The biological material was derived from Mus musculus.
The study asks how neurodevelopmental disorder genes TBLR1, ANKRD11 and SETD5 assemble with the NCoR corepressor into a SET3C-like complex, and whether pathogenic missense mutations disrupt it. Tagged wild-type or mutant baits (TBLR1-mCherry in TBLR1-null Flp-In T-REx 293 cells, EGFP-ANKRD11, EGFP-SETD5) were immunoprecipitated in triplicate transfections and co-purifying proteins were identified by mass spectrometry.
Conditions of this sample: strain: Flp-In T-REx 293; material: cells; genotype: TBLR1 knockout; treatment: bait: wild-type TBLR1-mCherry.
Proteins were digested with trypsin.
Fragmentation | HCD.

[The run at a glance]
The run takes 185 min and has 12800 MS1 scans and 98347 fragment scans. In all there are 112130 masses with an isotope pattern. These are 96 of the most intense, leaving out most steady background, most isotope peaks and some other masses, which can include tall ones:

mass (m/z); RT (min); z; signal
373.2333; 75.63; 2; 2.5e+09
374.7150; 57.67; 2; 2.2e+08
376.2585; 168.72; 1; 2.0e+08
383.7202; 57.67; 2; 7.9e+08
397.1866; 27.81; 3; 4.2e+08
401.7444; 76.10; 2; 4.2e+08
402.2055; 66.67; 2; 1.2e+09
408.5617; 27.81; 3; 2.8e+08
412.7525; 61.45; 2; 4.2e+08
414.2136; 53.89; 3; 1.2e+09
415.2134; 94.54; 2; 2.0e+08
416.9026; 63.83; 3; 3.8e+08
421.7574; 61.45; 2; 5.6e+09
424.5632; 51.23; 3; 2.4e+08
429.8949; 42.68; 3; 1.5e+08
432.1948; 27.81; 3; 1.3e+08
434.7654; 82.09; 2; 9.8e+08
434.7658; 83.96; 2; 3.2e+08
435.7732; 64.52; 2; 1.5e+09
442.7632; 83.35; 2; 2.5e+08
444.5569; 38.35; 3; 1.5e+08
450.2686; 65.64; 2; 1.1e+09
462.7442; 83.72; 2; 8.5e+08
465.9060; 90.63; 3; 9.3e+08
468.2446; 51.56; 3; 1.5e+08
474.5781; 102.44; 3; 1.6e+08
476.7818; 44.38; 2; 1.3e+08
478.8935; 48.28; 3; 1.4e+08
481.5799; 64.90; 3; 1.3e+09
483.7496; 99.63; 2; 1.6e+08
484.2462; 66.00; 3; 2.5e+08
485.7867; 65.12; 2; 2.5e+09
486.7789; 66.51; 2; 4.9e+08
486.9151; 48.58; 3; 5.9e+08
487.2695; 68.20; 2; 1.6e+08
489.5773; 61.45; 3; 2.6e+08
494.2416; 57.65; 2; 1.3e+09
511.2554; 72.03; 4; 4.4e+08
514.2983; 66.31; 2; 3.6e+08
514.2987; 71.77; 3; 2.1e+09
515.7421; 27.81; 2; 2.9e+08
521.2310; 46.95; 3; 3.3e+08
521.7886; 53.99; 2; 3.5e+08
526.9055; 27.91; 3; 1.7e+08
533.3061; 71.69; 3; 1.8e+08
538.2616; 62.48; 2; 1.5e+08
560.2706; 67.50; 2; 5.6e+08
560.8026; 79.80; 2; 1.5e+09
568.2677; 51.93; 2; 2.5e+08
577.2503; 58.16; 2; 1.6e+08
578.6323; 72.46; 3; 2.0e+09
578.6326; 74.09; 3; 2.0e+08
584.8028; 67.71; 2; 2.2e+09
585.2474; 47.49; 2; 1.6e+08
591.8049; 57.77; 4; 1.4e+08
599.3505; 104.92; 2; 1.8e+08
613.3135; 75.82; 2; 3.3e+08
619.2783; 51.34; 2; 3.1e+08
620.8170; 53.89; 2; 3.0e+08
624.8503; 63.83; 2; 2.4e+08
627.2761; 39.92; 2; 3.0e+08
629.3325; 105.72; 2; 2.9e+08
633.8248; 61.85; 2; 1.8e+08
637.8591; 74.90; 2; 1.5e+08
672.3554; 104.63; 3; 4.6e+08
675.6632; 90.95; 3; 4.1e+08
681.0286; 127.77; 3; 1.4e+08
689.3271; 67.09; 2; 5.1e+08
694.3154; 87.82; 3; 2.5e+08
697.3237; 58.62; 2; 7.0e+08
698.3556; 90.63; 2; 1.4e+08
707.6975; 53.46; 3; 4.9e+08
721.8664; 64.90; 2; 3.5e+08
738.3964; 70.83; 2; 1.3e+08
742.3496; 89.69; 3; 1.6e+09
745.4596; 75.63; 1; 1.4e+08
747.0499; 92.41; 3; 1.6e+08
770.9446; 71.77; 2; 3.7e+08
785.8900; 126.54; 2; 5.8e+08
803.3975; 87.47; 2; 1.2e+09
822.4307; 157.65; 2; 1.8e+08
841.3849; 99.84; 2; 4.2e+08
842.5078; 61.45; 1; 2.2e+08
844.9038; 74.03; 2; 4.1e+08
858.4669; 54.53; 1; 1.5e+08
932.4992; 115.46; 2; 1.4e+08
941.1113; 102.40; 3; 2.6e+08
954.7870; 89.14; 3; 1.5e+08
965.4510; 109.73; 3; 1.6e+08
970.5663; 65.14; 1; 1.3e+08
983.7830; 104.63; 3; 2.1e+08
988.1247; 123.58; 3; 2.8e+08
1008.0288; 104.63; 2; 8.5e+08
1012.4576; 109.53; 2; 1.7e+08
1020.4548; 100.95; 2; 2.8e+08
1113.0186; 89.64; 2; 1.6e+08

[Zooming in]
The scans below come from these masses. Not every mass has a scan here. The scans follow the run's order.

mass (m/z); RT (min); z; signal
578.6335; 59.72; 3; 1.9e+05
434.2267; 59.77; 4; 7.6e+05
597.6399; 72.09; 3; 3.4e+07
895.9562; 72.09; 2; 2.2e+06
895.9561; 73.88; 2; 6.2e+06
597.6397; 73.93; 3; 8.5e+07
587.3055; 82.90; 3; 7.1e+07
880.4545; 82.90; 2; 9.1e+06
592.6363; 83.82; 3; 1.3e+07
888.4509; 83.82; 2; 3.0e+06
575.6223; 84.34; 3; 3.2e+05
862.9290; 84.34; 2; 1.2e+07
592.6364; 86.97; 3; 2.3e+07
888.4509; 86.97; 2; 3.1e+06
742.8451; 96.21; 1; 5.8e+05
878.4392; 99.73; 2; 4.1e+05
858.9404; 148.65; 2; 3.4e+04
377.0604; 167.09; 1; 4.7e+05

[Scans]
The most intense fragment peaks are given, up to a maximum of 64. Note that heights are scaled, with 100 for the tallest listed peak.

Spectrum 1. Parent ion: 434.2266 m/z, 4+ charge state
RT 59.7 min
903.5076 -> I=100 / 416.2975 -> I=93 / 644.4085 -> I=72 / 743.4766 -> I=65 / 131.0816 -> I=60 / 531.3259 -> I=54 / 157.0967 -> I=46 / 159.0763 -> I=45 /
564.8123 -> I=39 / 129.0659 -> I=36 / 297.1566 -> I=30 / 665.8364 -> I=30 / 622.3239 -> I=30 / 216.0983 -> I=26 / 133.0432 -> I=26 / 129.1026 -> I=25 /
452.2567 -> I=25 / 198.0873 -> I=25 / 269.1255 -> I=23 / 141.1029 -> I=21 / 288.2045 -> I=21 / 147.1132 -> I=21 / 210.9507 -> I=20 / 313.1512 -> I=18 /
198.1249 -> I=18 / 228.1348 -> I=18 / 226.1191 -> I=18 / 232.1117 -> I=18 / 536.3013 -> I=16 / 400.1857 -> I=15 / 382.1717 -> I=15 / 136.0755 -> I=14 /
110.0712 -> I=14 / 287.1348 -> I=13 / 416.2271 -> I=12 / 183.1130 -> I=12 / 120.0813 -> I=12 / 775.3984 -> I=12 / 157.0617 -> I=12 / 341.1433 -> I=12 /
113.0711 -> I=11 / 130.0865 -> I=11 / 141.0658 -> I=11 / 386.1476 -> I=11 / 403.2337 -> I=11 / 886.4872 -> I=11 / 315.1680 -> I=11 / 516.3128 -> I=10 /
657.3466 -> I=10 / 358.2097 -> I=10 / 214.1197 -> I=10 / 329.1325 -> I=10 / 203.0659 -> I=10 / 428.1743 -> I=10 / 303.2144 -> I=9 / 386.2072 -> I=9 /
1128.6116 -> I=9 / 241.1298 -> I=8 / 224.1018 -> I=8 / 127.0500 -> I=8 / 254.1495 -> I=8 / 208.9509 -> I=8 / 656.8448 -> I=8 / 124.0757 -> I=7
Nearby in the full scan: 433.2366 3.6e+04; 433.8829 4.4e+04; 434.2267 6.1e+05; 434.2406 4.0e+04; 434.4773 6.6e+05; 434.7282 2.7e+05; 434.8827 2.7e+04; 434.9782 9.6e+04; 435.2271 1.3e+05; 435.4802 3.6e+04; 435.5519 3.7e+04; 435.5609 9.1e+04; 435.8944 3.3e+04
Leading candidate: VGASASDGSVC[Carbamidomethyl]VLDLRK
Conf.: almost certain
Close rivals: none in contention
Ion assignments: y(1) +K at 147.11, y(2) +R at 303.21, y(3) +L at 416.30, y(4) +D at 531.33, y(5) +L at 644.41, y(6) +V at 743.48, y(7) +C[Carbamidomethyl] at 903.51, y(7)++ at 452.26, b(2) +VG at 157.10, b(3) +A at 228.13, b(4) +S at 315.17, b(5) +A at 386.21, y(1)-NH3 at 130.09, y(7)-NH3 at 886.49, y(9)-H2O++ at 536.30, y(10)-H2O at 1128.61, y(10)-H2O++ at 564.81, y(11)-H2O++ at 622.32, y(12)-H2O++ at 665.84, b(4)-H2O at 297.16, a(2) at 129.10, a(5) at 358.21, internal GA at 129.07, internal AS-CO at 131.08, internal AS-H2O at 141.07, internal AS at 159.08, internal GAS-H2O at 198.09, internal SD at 203.07, internal GAS at 216.10, internal GASA at 287.13, Imm-C(cam) at 133.04

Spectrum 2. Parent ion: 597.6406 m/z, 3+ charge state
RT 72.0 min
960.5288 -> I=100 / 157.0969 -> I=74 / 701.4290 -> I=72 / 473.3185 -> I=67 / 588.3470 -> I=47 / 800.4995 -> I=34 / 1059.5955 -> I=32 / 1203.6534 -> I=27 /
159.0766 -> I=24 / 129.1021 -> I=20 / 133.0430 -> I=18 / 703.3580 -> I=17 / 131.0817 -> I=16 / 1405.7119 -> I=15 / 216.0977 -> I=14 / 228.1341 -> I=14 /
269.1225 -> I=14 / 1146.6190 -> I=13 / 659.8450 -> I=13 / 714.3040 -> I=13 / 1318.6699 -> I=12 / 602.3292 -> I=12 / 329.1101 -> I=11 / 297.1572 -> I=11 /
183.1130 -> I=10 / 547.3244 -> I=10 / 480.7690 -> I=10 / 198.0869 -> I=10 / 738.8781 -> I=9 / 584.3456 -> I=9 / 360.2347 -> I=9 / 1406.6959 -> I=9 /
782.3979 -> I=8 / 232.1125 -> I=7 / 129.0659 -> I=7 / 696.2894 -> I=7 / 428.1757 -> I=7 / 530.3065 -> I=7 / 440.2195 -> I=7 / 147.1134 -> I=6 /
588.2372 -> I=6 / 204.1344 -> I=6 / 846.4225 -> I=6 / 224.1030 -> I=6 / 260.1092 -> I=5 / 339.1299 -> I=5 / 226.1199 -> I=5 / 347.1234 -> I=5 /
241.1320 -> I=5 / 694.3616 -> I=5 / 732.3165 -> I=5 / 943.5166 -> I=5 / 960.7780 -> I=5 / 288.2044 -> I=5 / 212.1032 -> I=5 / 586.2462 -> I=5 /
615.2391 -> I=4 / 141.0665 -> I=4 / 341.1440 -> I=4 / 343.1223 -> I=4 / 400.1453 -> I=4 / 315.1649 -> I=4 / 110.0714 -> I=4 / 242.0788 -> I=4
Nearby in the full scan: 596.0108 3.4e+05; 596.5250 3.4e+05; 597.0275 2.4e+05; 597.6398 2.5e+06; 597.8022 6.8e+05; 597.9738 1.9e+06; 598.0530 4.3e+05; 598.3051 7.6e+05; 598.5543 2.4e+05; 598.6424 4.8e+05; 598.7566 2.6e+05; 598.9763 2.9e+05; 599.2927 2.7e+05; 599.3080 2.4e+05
Leading candidate: no reliable match

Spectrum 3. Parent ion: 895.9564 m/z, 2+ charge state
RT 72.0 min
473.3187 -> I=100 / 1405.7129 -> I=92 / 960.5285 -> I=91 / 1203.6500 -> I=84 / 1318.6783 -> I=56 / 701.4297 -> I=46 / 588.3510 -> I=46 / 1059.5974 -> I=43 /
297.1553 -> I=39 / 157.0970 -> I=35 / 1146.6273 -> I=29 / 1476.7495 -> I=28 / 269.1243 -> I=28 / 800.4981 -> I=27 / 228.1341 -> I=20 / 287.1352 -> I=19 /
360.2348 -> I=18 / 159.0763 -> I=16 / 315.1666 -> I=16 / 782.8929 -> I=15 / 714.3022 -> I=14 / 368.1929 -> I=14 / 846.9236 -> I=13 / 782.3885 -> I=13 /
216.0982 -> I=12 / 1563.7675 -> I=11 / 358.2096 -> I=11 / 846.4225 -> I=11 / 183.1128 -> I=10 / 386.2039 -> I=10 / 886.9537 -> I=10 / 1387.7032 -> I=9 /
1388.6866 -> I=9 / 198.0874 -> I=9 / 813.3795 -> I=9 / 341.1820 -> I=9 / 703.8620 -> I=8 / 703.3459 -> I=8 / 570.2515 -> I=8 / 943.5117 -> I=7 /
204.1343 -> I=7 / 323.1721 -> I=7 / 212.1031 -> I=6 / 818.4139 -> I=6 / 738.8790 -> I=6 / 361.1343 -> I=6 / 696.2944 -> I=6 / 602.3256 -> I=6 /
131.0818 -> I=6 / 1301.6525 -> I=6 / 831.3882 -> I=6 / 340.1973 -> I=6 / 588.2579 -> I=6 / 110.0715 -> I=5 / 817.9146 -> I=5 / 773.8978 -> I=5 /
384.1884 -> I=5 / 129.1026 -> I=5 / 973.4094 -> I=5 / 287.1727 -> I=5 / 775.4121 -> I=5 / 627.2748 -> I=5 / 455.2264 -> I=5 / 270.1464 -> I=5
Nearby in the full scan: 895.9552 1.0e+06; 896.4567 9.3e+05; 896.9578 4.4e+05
Leading candidate: unknown

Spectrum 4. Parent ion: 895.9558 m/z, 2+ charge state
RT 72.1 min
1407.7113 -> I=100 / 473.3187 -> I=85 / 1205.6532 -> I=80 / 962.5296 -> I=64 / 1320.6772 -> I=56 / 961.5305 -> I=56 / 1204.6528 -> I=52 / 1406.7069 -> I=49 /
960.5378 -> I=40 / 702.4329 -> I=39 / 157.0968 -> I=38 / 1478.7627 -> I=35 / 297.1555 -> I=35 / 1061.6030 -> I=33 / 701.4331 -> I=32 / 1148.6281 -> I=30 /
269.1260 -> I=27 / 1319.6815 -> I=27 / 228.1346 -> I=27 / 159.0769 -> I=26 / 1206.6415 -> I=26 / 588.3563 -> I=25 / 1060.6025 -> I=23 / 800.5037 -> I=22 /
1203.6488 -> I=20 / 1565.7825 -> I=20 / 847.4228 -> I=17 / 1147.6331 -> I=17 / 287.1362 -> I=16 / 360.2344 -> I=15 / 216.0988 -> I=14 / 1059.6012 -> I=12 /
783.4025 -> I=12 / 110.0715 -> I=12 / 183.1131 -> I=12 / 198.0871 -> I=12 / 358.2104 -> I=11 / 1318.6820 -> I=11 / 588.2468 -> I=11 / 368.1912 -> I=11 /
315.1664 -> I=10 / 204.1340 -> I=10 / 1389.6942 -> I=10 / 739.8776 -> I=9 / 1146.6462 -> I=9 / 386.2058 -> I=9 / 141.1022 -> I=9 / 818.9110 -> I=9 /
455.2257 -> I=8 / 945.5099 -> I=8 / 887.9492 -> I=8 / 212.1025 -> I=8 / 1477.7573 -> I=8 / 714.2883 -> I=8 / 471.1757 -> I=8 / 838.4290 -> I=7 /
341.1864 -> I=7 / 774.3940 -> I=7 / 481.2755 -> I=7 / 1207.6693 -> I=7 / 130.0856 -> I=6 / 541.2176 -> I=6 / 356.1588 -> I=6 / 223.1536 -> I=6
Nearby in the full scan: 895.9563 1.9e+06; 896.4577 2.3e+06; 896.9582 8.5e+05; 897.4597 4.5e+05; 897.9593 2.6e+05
Leading candidate: unassigned

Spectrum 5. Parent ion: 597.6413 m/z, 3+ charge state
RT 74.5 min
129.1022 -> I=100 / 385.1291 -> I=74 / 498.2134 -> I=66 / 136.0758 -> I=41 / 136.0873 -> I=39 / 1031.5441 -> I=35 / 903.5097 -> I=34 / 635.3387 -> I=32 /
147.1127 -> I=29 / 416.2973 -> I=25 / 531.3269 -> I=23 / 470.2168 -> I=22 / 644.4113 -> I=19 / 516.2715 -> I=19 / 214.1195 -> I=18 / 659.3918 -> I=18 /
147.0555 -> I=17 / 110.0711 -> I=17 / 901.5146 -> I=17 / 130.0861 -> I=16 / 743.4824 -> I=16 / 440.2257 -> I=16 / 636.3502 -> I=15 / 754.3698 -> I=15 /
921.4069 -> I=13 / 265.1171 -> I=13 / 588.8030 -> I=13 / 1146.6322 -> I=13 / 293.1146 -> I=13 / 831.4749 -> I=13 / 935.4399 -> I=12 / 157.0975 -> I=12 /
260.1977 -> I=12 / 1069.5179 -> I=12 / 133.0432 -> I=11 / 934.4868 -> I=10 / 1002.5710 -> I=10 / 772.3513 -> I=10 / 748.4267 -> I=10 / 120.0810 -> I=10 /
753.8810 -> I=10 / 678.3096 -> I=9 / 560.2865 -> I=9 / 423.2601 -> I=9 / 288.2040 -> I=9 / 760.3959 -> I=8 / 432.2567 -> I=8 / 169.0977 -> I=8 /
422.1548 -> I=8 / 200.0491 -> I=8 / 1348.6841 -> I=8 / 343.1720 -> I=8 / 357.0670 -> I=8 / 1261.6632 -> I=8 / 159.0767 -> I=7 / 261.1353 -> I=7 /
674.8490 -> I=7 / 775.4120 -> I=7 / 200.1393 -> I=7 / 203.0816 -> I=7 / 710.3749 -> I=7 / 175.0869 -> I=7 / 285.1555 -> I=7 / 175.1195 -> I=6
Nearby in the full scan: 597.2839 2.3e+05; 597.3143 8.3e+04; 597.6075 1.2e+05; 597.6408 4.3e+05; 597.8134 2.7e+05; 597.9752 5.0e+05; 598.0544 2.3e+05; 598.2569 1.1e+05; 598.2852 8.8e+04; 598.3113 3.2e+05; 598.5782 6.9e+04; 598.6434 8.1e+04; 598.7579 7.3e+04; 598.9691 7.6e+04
Against scan 1, this peptide measures about 57.02 Da heavier. Recurring here: scan 1's y(1), y(3), y(4), y(5), y(6) and y(7). Shifted by that mass: that scan's b(2) to 214.12, b(3) to 285.16.
Leading candidate: [Carbamidomethyl]-VGASASDGSVC[Carbamidomethyl]VLDLRK
Conf.: highly likely
Close rivals: none in contention
Ion assignments: y(1) +K at 147.11, y(3) +LR at 416.30, y(4) +D at 531.33, y(5) +L at 644.41, y(6) +V at 743.48, y(7) +C[Carbamidomethyl] at 903.51, y(8) +V at 1002.57, y(10) +GS at 1146.63, y(11) +D at 1261.66, y(12) +S at 1348.68, y(12)++ at 674.85, y(13)++ +A at 710.37, y(14)++ +S at 753.88, b(1) +[Carbamidomethyl]-V at 157.10, b(2) +G at 214.12, b(3) +A at 285.16, y(1)-NH3 at 130.09, y(3)-NH3++ at 200.14, a(1) at 129.10, Imm-C(cam) at 133.04

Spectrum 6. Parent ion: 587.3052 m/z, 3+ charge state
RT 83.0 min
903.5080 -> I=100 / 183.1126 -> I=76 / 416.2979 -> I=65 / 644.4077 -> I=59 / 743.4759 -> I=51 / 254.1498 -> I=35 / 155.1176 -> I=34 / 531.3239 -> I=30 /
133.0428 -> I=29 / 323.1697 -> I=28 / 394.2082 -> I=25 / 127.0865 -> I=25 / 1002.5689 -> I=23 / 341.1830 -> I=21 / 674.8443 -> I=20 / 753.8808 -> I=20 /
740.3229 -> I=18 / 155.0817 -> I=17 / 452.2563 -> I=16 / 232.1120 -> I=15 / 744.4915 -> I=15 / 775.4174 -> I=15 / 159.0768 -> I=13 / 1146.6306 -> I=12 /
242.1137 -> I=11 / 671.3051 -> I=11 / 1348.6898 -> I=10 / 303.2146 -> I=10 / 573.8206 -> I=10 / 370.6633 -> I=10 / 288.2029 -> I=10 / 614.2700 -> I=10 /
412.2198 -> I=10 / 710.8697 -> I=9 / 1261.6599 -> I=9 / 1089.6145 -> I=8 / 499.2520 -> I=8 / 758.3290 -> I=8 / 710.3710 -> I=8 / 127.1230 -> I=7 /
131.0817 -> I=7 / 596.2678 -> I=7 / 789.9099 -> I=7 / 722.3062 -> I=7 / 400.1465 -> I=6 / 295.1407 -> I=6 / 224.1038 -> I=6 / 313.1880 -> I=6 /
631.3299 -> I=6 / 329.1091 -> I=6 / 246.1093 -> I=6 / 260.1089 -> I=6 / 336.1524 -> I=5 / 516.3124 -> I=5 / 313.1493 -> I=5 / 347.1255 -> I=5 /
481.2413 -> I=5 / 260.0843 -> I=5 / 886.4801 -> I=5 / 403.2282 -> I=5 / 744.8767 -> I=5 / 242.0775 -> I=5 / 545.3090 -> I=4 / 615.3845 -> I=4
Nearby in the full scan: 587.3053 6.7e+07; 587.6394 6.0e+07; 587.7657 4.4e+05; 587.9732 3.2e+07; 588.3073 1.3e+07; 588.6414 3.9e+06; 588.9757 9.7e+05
Against scan 1, this peptide measures about 26.02 Da heavier. The peaks in common include scan 1's y(2), y(3), y(4), y(5), y(6), y(7) and y(7)++. Moved by the same mass: scan 1's b(2) to 183.11, b(3) to 254.15, b(4) to 341.18, b(5) to 412.22.
Leading candidate: [Delta:H(2)C(2)]-VGASASDGSVC[Carbamidomethyl]VLDLRK
Conf.: highly likely
Close rivals: none in contention
Ion assignments: y(2) +RK at 303.21, y(3) +L at 416.30, y(4) +D at 531.32, y(5) +L at 644.41, y(6) +V at 743.48, y(7) +C[Carbamidomethyl] at 903.51, y(7)++ at 452.26, y(8) +V at 1002.57, y(9) +S at 1089.61, y(9)++ at 545.31, y(10) +G at 1146.63, y(10)++ at 573.82, y(11) +D at 1261.66, y(11)++ at 631.33, y(12) +S at 1348.69, y(12)++ at 674.84, y(13)++ +A at 710.37, y(14)++ +S at 753.88, b(2) +[Delta:H(2)C(2)]-VG at 183.11, b(3) +A at 254.15, b(4) +S at 341.18, b(5) +A at 412.22, b(6) +S at 499.25, b(7) +D at 614.27, b(8) +G at 671.31, b(9) +S at 758.33, y(7)-NH3 at 886.48, y(14)-H2O++ at 744.88, b(4)-H2O at 323.17, b(5)-H2O at 394.21, b(6)-H2O at 481.24, b(7)-H2O at 596.27, b(9)-H2O at 740.32, a(2) at 155.12, a(4) at 313.19, internal AS-CO at 131.08, internal AS at 159.08, internal SAS at 246.11, Imm-C(cam) at 133.04, y(13)++ 13C at 710.87

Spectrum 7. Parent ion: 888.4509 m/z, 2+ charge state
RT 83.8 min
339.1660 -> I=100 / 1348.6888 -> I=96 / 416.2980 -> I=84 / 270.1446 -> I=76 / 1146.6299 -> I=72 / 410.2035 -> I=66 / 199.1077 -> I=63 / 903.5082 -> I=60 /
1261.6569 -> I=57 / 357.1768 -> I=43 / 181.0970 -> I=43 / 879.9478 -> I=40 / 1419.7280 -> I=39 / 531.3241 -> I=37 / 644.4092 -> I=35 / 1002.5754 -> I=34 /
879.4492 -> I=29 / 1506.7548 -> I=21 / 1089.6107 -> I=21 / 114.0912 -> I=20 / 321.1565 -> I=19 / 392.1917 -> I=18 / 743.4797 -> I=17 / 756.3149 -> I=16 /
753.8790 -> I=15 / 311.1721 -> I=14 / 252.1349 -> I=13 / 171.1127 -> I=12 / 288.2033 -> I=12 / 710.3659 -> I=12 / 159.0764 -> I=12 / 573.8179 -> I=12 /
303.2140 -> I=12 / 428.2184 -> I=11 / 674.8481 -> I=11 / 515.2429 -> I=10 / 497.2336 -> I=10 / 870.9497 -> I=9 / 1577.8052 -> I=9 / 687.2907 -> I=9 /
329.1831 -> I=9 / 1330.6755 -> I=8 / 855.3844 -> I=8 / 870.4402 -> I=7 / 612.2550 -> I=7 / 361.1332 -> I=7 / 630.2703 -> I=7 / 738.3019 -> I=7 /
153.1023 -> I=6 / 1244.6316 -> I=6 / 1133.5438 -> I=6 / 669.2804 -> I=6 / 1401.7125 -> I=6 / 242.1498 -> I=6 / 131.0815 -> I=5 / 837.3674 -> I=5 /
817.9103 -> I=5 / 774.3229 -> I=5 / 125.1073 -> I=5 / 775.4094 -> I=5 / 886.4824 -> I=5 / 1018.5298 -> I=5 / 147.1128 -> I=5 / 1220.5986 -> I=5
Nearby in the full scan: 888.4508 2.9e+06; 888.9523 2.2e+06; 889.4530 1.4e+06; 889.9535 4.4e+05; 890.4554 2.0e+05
Compared with scan 5, this peptide measures about 15.01 Da lighter. The peaks in common include that scan's y(7), y(8), y(10), y(11), y(12), y(12)++, y(13)++ and y(14)++. Moved by the same mass: that scan's b(2) to 199.11, b(3) to 270.14.
Leading candidate: [Acetyl]-VGASASDGSVC[Carbamidomethyl]VLDLRK
Conf.: highly likely
Close rivals: none in contention
Ion assignments: y(1) +K at 147.11, y(2) +R at 303.21, y(3) +L at 416.30, y(4) +D at 531.32, y(5) +L at 644.41, y(6) +V at 743.48, y(7) +C[Carbamidomethyl] at 903.51, y(8) +V at 1002.58, y(9) +S at 1089.61, y(10) +G at 1146.63, y(10)++ at 573.82, y(11) +D at 1261.66, y(12) +S at 1348.69, y(12)++ at 674.85, y(13) +A at 1419.73, y(13)++ at 710.37, y(14) +S at 1506.75, y(14)++ at 753.88, y(15) +A at 1577.81, y(16)++ +G at 817.91, b(2) +[Acetyl]-VG at 199.11, b(3) +A at 270.14, b(4) +S at 357.18, b(5) +A at 428.22, b(6) +S at 515.24, b(7) +D at 630.27, b(8) +G at 687.29, b(9) +S at 774.32, y(7)-NH3 at 886.48, y(11)-NH3 at 1244.63, y(12)-H2O at 1330.68, y(13)-H2O at 1401.71, b(2)-H2O at 181.10, b(3)-H2O at 252.13, b(4)-H2O at 339.17, b(5)-H2O at 410.20, b(6)-H2O at 497.23, b(8)-H2O at 669.28, b(9)-H2O at 756.31, b(10)-H2O at 855.38, a(1) at 114.09, a(2) at 171.11, a(3) at 242.15, a(4) at 329.18, parent-H2O++ at 879.45, internal AS-CO at 131.08, internal AS at 159.08, internal SASD at 361.13, parent-H2O++ 13C at 879.95

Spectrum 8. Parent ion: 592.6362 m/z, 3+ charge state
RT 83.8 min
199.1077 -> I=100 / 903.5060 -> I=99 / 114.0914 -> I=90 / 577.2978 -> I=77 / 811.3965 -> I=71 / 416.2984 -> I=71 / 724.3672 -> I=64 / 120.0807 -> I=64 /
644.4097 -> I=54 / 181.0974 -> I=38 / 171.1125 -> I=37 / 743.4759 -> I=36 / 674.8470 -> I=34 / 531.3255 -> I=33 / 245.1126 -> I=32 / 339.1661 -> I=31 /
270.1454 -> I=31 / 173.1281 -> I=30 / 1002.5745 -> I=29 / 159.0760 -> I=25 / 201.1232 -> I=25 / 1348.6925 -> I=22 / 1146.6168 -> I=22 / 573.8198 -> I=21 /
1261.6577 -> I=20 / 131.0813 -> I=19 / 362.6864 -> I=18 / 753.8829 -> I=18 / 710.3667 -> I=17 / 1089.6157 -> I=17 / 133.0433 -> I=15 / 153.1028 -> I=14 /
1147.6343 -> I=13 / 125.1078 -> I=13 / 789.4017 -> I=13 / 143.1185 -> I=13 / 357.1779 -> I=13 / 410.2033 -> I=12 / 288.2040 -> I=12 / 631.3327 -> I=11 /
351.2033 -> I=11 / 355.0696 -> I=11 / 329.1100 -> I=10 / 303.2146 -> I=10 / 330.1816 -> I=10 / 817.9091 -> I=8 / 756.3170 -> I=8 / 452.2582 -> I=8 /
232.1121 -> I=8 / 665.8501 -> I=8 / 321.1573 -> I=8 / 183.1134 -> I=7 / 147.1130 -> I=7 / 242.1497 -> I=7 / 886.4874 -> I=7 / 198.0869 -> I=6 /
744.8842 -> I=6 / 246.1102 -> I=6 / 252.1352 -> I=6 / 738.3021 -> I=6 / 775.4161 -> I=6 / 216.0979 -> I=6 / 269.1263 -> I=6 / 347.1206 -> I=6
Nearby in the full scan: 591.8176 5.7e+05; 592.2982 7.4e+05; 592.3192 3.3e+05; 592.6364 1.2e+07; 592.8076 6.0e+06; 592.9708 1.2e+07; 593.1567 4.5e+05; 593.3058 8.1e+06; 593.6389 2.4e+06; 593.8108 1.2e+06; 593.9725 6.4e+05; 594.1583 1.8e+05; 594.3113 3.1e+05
The same neutral mass as scan 7, in a different charge state and at about the same time. The peaks in common include that scan's y(9), y(10)++, y(11), y(12), y(12)++, y(13)++, y(14)++ and y(16)++.
Leading candidate: [Acetyl]-VGASASDGSVC[Carbamidomethyl]VLDLRK
Conf.: highly likely
Close rivals: none in contention
Ion assignments: y(1) +K at 147.11, y(2) +R at 303.21, y(3) +L at 416.30, y(4) +D at 531.33, y(5) +L at 644.41, y(6) +V at 743.48, y(7) +C[Carbamidomethyl] at 903.51, y(7)++ at 452.26, y(8) +V at 1002.57, y(9) +S at 1089.62, y(10)++ +G at 573.82, y(11) +D at 1261.66, y(11)++ at 631.33, y(12) +S at 1348.69, y(12)++ at 674.85, y(13)++ +A at 710.37, y(14)++ +S at 753.88, y(15)++ +A at 789.40, y(16)++ +G at 817.91, b(2) +[Acetyl]-VG at 199.11, b(3) +A at 270.15, b(4) +S at 357.18, y(7)-NH3 at 886.49, y(12)-H2O++ at 665.85, y(14)-H2O++ at 744.88, b(2)-H2O at 181.10, b(3)-H2O at 252.14, b(4)-H2O at 339.17, b(5)-H2O at 410.20, b(9)-H2O at 756.32, a(1) at 114.09, a(2) at 171.11, a(3) at 242.15, internal AS-CO at 131.08, internal AS at 159.08, internal GAS-H2O at 198.09, internal GAS at 216.10, internal SAS at 246.11, internal SDGS at 347.12, Imm-C(cam) at 133.04

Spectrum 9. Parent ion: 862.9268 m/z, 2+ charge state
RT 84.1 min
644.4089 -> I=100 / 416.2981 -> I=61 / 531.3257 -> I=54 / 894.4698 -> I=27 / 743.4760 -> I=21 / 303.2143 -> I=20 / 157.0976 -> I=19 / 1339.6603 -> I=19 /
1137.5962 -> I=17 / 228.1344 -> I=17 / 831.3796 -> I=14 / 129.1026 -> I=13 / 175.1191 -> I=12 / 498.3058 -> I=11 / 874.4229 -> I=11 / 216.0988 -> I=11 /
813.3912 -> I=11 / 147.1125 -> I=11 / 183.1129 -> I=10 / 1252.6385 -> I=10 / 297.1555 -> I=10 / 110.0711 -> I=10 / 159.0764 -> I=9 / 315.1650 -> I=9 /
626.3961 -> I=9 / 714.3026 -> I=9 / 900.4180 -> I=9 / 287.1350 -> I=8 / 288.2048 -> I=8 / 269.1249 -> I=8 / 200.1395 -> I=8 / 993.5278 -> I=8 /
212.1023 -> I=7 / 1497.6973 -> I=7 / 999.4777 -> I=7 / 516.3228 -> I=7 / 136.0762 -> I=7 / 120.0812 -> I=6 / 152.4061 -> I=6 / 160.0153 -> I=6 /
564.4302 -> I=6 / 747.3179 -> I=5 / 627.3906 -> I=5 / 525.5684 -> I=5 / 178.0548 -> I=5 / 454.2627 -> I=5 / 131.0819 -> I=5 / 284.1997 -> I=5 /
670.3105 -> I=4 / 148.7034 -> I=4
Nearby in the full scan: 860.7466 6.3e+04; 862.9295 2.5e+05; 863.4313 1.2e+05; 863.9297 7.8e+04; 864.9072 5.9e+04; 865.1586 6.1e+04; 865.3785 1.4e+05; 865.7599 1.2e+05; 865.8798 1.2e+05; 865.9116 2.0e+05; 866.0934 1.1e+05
Relative to scan 1, this peptide measures about 9.04 Da lighter. The peaks in common include that scan's b(3), b(4), y(1), y(2), y(3), y(4), y(5) and y(6). Shifted by that mass: scan 1's y(7) to 894.47.
Leading candidate: VGASASDGSVC[Trioxidation]VLDLRK
Conf.: highly likely
Close rivals: none in contention
Ion assignments: y(1) +K at 147.11, y(2) +R at 303.21, y(3) +L at 416.30, y(4) +D at 531.33, y(5) +L at 644.41, y(6) +V at 743.48, y(7) +C[Trioxidation] at 894.47, y(8) +V at 993.53, y(10) +GS at 1137.60, y(11) +D at 1252.64, y(12) +S at 1339.66, y(14) +SA at 1497.70, y(16)++ +GA at 813.39, b(2) +VG at 157.10, b(3) +A at 228.13, b(4) +S at 315.17, b(10) at 831.38, y(5)-H2O at 626.40, y(5)-NH3 at 627.39, b(4)-H2O at 297.16, b(9)-H2O at 714.30, a(2) at 129.10, a(3) at 200.14, internal AS-CO at 131.08, internal AS at 159.08, internal GAS at 216.10, internal GASA at 287.14, internal LDLR at 498.31

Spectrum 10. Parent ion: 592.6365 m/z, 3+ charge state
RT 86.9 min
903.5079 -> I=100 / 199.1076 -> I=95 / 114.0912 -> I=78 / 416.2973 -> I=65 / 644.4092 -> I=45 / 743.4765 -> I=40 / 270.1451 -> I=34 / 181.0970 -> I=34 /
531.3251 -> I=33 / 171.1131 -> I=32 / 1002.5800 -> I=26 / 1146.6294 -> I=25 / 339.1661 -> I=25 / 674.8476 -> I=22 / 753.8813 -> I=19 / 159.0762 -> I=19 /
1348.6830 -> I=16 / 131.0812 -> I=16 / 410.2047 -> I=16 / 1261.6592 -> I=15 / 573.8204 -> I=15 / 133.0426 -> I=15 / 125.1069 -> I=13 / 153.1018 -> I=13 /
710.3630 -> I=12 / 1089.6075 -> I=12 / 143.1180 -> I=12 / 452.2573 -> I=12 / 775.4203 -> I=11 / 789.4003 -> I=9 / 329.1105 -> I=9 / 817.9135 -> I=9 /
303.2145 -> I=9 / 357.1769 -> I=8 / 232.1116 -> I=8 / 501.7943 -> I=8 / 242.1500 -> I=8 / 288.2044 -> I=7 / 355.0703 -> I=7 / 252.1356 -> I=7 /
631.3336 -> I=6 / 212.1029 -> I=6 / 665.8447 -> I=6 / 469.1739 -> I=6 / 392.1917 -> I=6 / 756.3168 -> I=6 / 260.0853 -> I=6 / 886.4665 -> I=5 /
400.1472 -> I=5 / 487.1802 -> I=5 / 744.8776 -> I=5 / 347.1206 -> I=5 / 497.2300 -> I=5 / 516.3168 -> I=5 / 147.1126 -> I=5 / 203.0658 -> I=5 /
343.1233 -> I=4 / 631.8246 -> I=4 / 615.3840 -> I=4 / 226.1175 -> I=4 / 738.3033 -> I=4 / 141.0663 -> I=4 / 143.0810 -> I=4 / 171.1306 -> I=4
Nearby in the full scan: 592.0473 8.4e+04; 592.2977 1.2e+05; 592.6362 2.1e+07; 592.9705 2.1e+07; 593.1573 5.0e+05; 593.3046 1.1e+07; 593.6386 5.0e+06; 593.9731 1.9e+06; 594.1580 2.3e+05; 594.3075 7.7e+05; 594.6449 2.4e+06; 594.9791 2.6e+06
The same neutral mass as scan 7, at another charge, but 3 min later. The peaks in common include scan 7's y(10), y(10)++, y(11), y(12), y(12)++, y(13)++, y(14)++ and y(16)++.
Leading candidate: [Acetyl]-VGASASDGSVC[Carbamidomethyl]VLDLRK
Conf.: highly likely
Close rivals: none in contention
Ion assignments: y(1) +K at 147.11, y(2) +R at 303.21, y(3) +L at 416.30, y(4) +D at 531.33, y(5) +L at 644.41, y(6) +V at 743.48, y(7) +C[Carbamidomethyl] at 903.51, y(7)++ at 452.26, y(8) +V at 1002.58, y(8)++ at 501.79, y(9) +S at 1089.61, y(10) +G at 1146.63, y(10)++ at 573.82, y(11) +D at 1261.66, y(11)++ at 631.33, y(12) +S at 1348.68, y(12)++ at 674.85, y(13)++ +A at 710.36, y(14)++ +S at 753.88, y(15)++ +A at 789.40, y(16)++ +G at 817.91, b(2) +[Acetyl]-VG at 199.11, b(3) +A at 270.15, b(4) +S at 357.18, y(12)-H2O++ at 665.84, y(14)-H2O++ at 744.88, b(2)-H2O at 181.10, b(3)-H2O at 252.14, b(4)-H2O at 339.17, b(5)-H2O at 410.20, b(6)-H2O at 497.23, b(9)-H2O at 756.32, a(1) at 114.09, a(2) at 171.11, a(3) at 242.15, internal AS-CO at 131.08, internal AS-H2O at 141.07, internal AS at 159.08, internal SD at 203.07, internal SDG at 260.09, internal SDGS at 347.12, Imm-C(cam) at 133.04

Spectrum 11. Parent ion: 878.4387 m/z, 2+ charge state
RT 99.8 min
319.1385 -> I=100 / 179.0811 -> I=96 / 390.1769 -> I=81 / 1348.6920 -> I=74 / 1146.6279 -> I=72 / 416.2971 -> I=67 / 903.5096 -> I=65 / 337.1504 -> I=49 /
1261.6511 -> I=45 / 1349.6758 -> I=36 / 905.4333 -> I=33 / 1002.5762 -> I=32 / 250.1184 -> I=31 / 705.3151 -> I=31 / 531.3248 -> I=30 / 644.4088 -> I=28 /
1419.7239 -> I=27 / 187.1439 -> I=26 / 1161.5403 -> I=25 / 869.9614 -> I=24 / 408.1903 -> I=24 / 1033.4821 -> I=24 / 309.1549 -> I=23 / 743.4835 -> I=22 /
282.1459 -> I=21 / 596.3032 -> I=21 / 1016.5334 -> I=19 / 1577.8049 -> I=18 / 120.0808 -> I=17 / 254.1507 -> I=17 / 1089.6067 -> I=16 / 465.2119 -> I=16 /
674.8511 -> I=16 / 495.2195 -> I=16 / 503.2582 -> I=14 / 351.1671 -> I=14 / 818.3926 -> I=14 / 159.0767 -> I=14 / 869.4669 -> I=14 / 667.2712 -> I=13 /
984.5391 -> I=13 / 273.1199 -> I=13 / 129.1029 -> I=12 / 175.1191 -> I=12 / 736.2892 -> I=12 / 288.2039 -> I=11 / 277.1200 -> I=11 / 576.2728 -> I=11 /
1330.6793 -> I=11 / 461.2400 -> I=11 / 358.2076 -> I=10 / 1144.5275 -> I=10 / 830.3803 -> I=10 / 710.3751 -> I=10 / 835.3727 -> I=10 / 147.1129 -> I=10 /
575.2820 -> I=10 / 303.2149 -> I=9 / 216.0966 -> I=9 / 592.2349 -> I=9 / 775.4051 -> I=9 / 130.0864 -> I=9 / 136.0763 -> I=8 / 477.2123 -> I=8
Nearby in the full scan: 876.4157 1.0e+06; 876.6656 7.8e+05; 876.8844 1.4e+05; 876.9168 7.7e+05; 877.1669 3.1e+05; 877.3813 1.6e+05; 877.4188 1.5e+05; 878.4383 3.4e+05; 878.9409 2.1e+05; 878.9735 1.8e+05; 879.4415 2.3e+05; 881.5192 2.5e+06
Leading candidate: unidentified

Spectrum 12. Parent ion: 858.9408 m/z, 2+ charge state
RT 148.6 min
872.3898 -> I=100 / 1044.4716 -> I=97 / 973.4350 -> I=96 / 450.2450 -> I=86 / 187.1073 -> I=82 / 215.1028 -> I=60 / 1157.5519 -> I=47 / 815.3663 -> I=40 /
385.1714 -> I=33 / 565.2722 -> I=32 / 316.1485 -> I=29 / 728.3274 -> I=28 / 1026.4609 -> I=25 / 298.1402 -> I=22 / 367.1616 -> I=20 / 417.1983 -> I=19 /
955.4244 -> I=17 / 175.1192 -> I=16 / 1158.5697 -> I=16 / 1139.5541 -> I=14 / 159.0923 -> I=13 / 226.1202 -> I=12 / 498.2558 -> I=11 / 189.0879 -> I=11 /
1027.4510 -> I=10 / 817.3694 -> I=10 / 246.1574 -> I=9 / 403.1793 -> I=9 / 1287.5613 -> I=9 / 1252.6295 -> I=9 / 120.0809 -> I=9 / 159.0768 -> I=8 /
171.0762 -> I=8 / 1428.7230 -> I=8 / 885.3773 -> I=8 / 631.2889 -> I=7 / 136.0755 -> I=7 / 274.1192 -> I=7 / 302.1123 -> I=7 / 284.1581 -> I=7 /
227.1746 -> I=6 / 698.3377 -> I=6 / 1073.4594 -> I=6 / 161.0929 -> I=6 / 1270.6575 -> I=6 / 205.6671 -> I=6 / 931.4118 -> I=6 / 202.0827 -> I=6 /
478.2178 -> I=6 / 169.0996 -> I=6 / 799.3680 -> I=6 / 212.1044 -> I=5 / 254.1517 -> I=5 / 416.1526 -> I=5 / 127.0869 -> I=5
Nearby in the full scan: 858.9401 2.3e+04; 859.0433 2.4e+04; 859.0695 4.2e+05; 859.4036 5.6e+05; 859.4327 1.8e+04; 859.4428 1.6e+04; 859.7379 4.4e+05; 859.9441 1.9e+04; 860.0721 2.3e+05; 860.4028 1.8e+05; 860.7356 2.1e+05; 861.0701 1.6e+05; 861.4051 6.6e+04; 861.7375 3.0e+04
Leading candidate: none found
A peptide near this m/z would explain some peaks: DVTSLDWNSEGTLLATGSYDGFAR (3+), giving y(1) at 175.12, b(2) at 215.10, y(2) at 246.16, b(3) at 316.15, b(4) at 403.18, y(4) at 450.25, y(5) at 565.27, b(6) at 631.29, y(7) at 815.37, b(7) at 817.37, y(8) at 872.39, b(8) at 931.41, y(9) at 973.44, y(10) at 1044.47, y(11) at 1157.55

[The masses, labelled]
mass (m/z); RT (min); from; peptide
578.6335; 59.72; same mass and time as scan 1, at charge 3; VGASASDGSVC[Carbamidomethyl]VLDLRK
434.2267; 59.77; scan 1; VGASASDGSVC[Carbamidomethyl]VLDLRK
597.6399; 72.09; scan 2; no label
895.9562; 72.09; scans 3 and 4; no label
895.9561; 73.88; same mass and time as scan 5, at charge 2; [Carbamidomethyl]-VGASASDGSVC[Carbamidomethyl]VLDLRK
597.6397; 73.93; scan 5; [Carbamidomethyl]-VGASASDGSVC[Carbamidomethyl]VLDLRK
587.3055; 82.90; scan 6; [Delta:H(2)C(2)]-VGASASDGSVC[Carbamidomethyl]VLDLRK
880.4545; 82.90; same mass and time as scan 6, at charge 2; [Delta:H(2)C(2)]-VGASASDGSVC[Carbamidomethyl]VLDLRK
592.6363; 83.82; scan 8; [Acetyl]-VGASASDGSVC[Carbamidomethyl]VLDLRK
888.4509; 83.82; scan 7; [Acetyl]-VGASASDGSVC[Carbamidomethyl]VLDLRK
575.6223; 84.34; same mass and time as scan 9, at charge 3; VGASASDGSVC[Trioxidation]VLDLRK
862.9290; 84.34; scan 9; VGASASDGSVC[Trioxidation]VLDLRK
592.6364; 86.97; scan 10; [Acetyl]-VGASASDGSVC[Carbamidomethyl]VLDLRK
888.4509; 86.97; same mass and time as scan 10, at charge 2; [Acetyl]-VGASASDGSVC[Carbamidomethyl]VLDLRK
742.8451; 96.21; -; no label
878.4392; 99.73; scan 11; no label
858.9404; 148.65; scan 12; no label
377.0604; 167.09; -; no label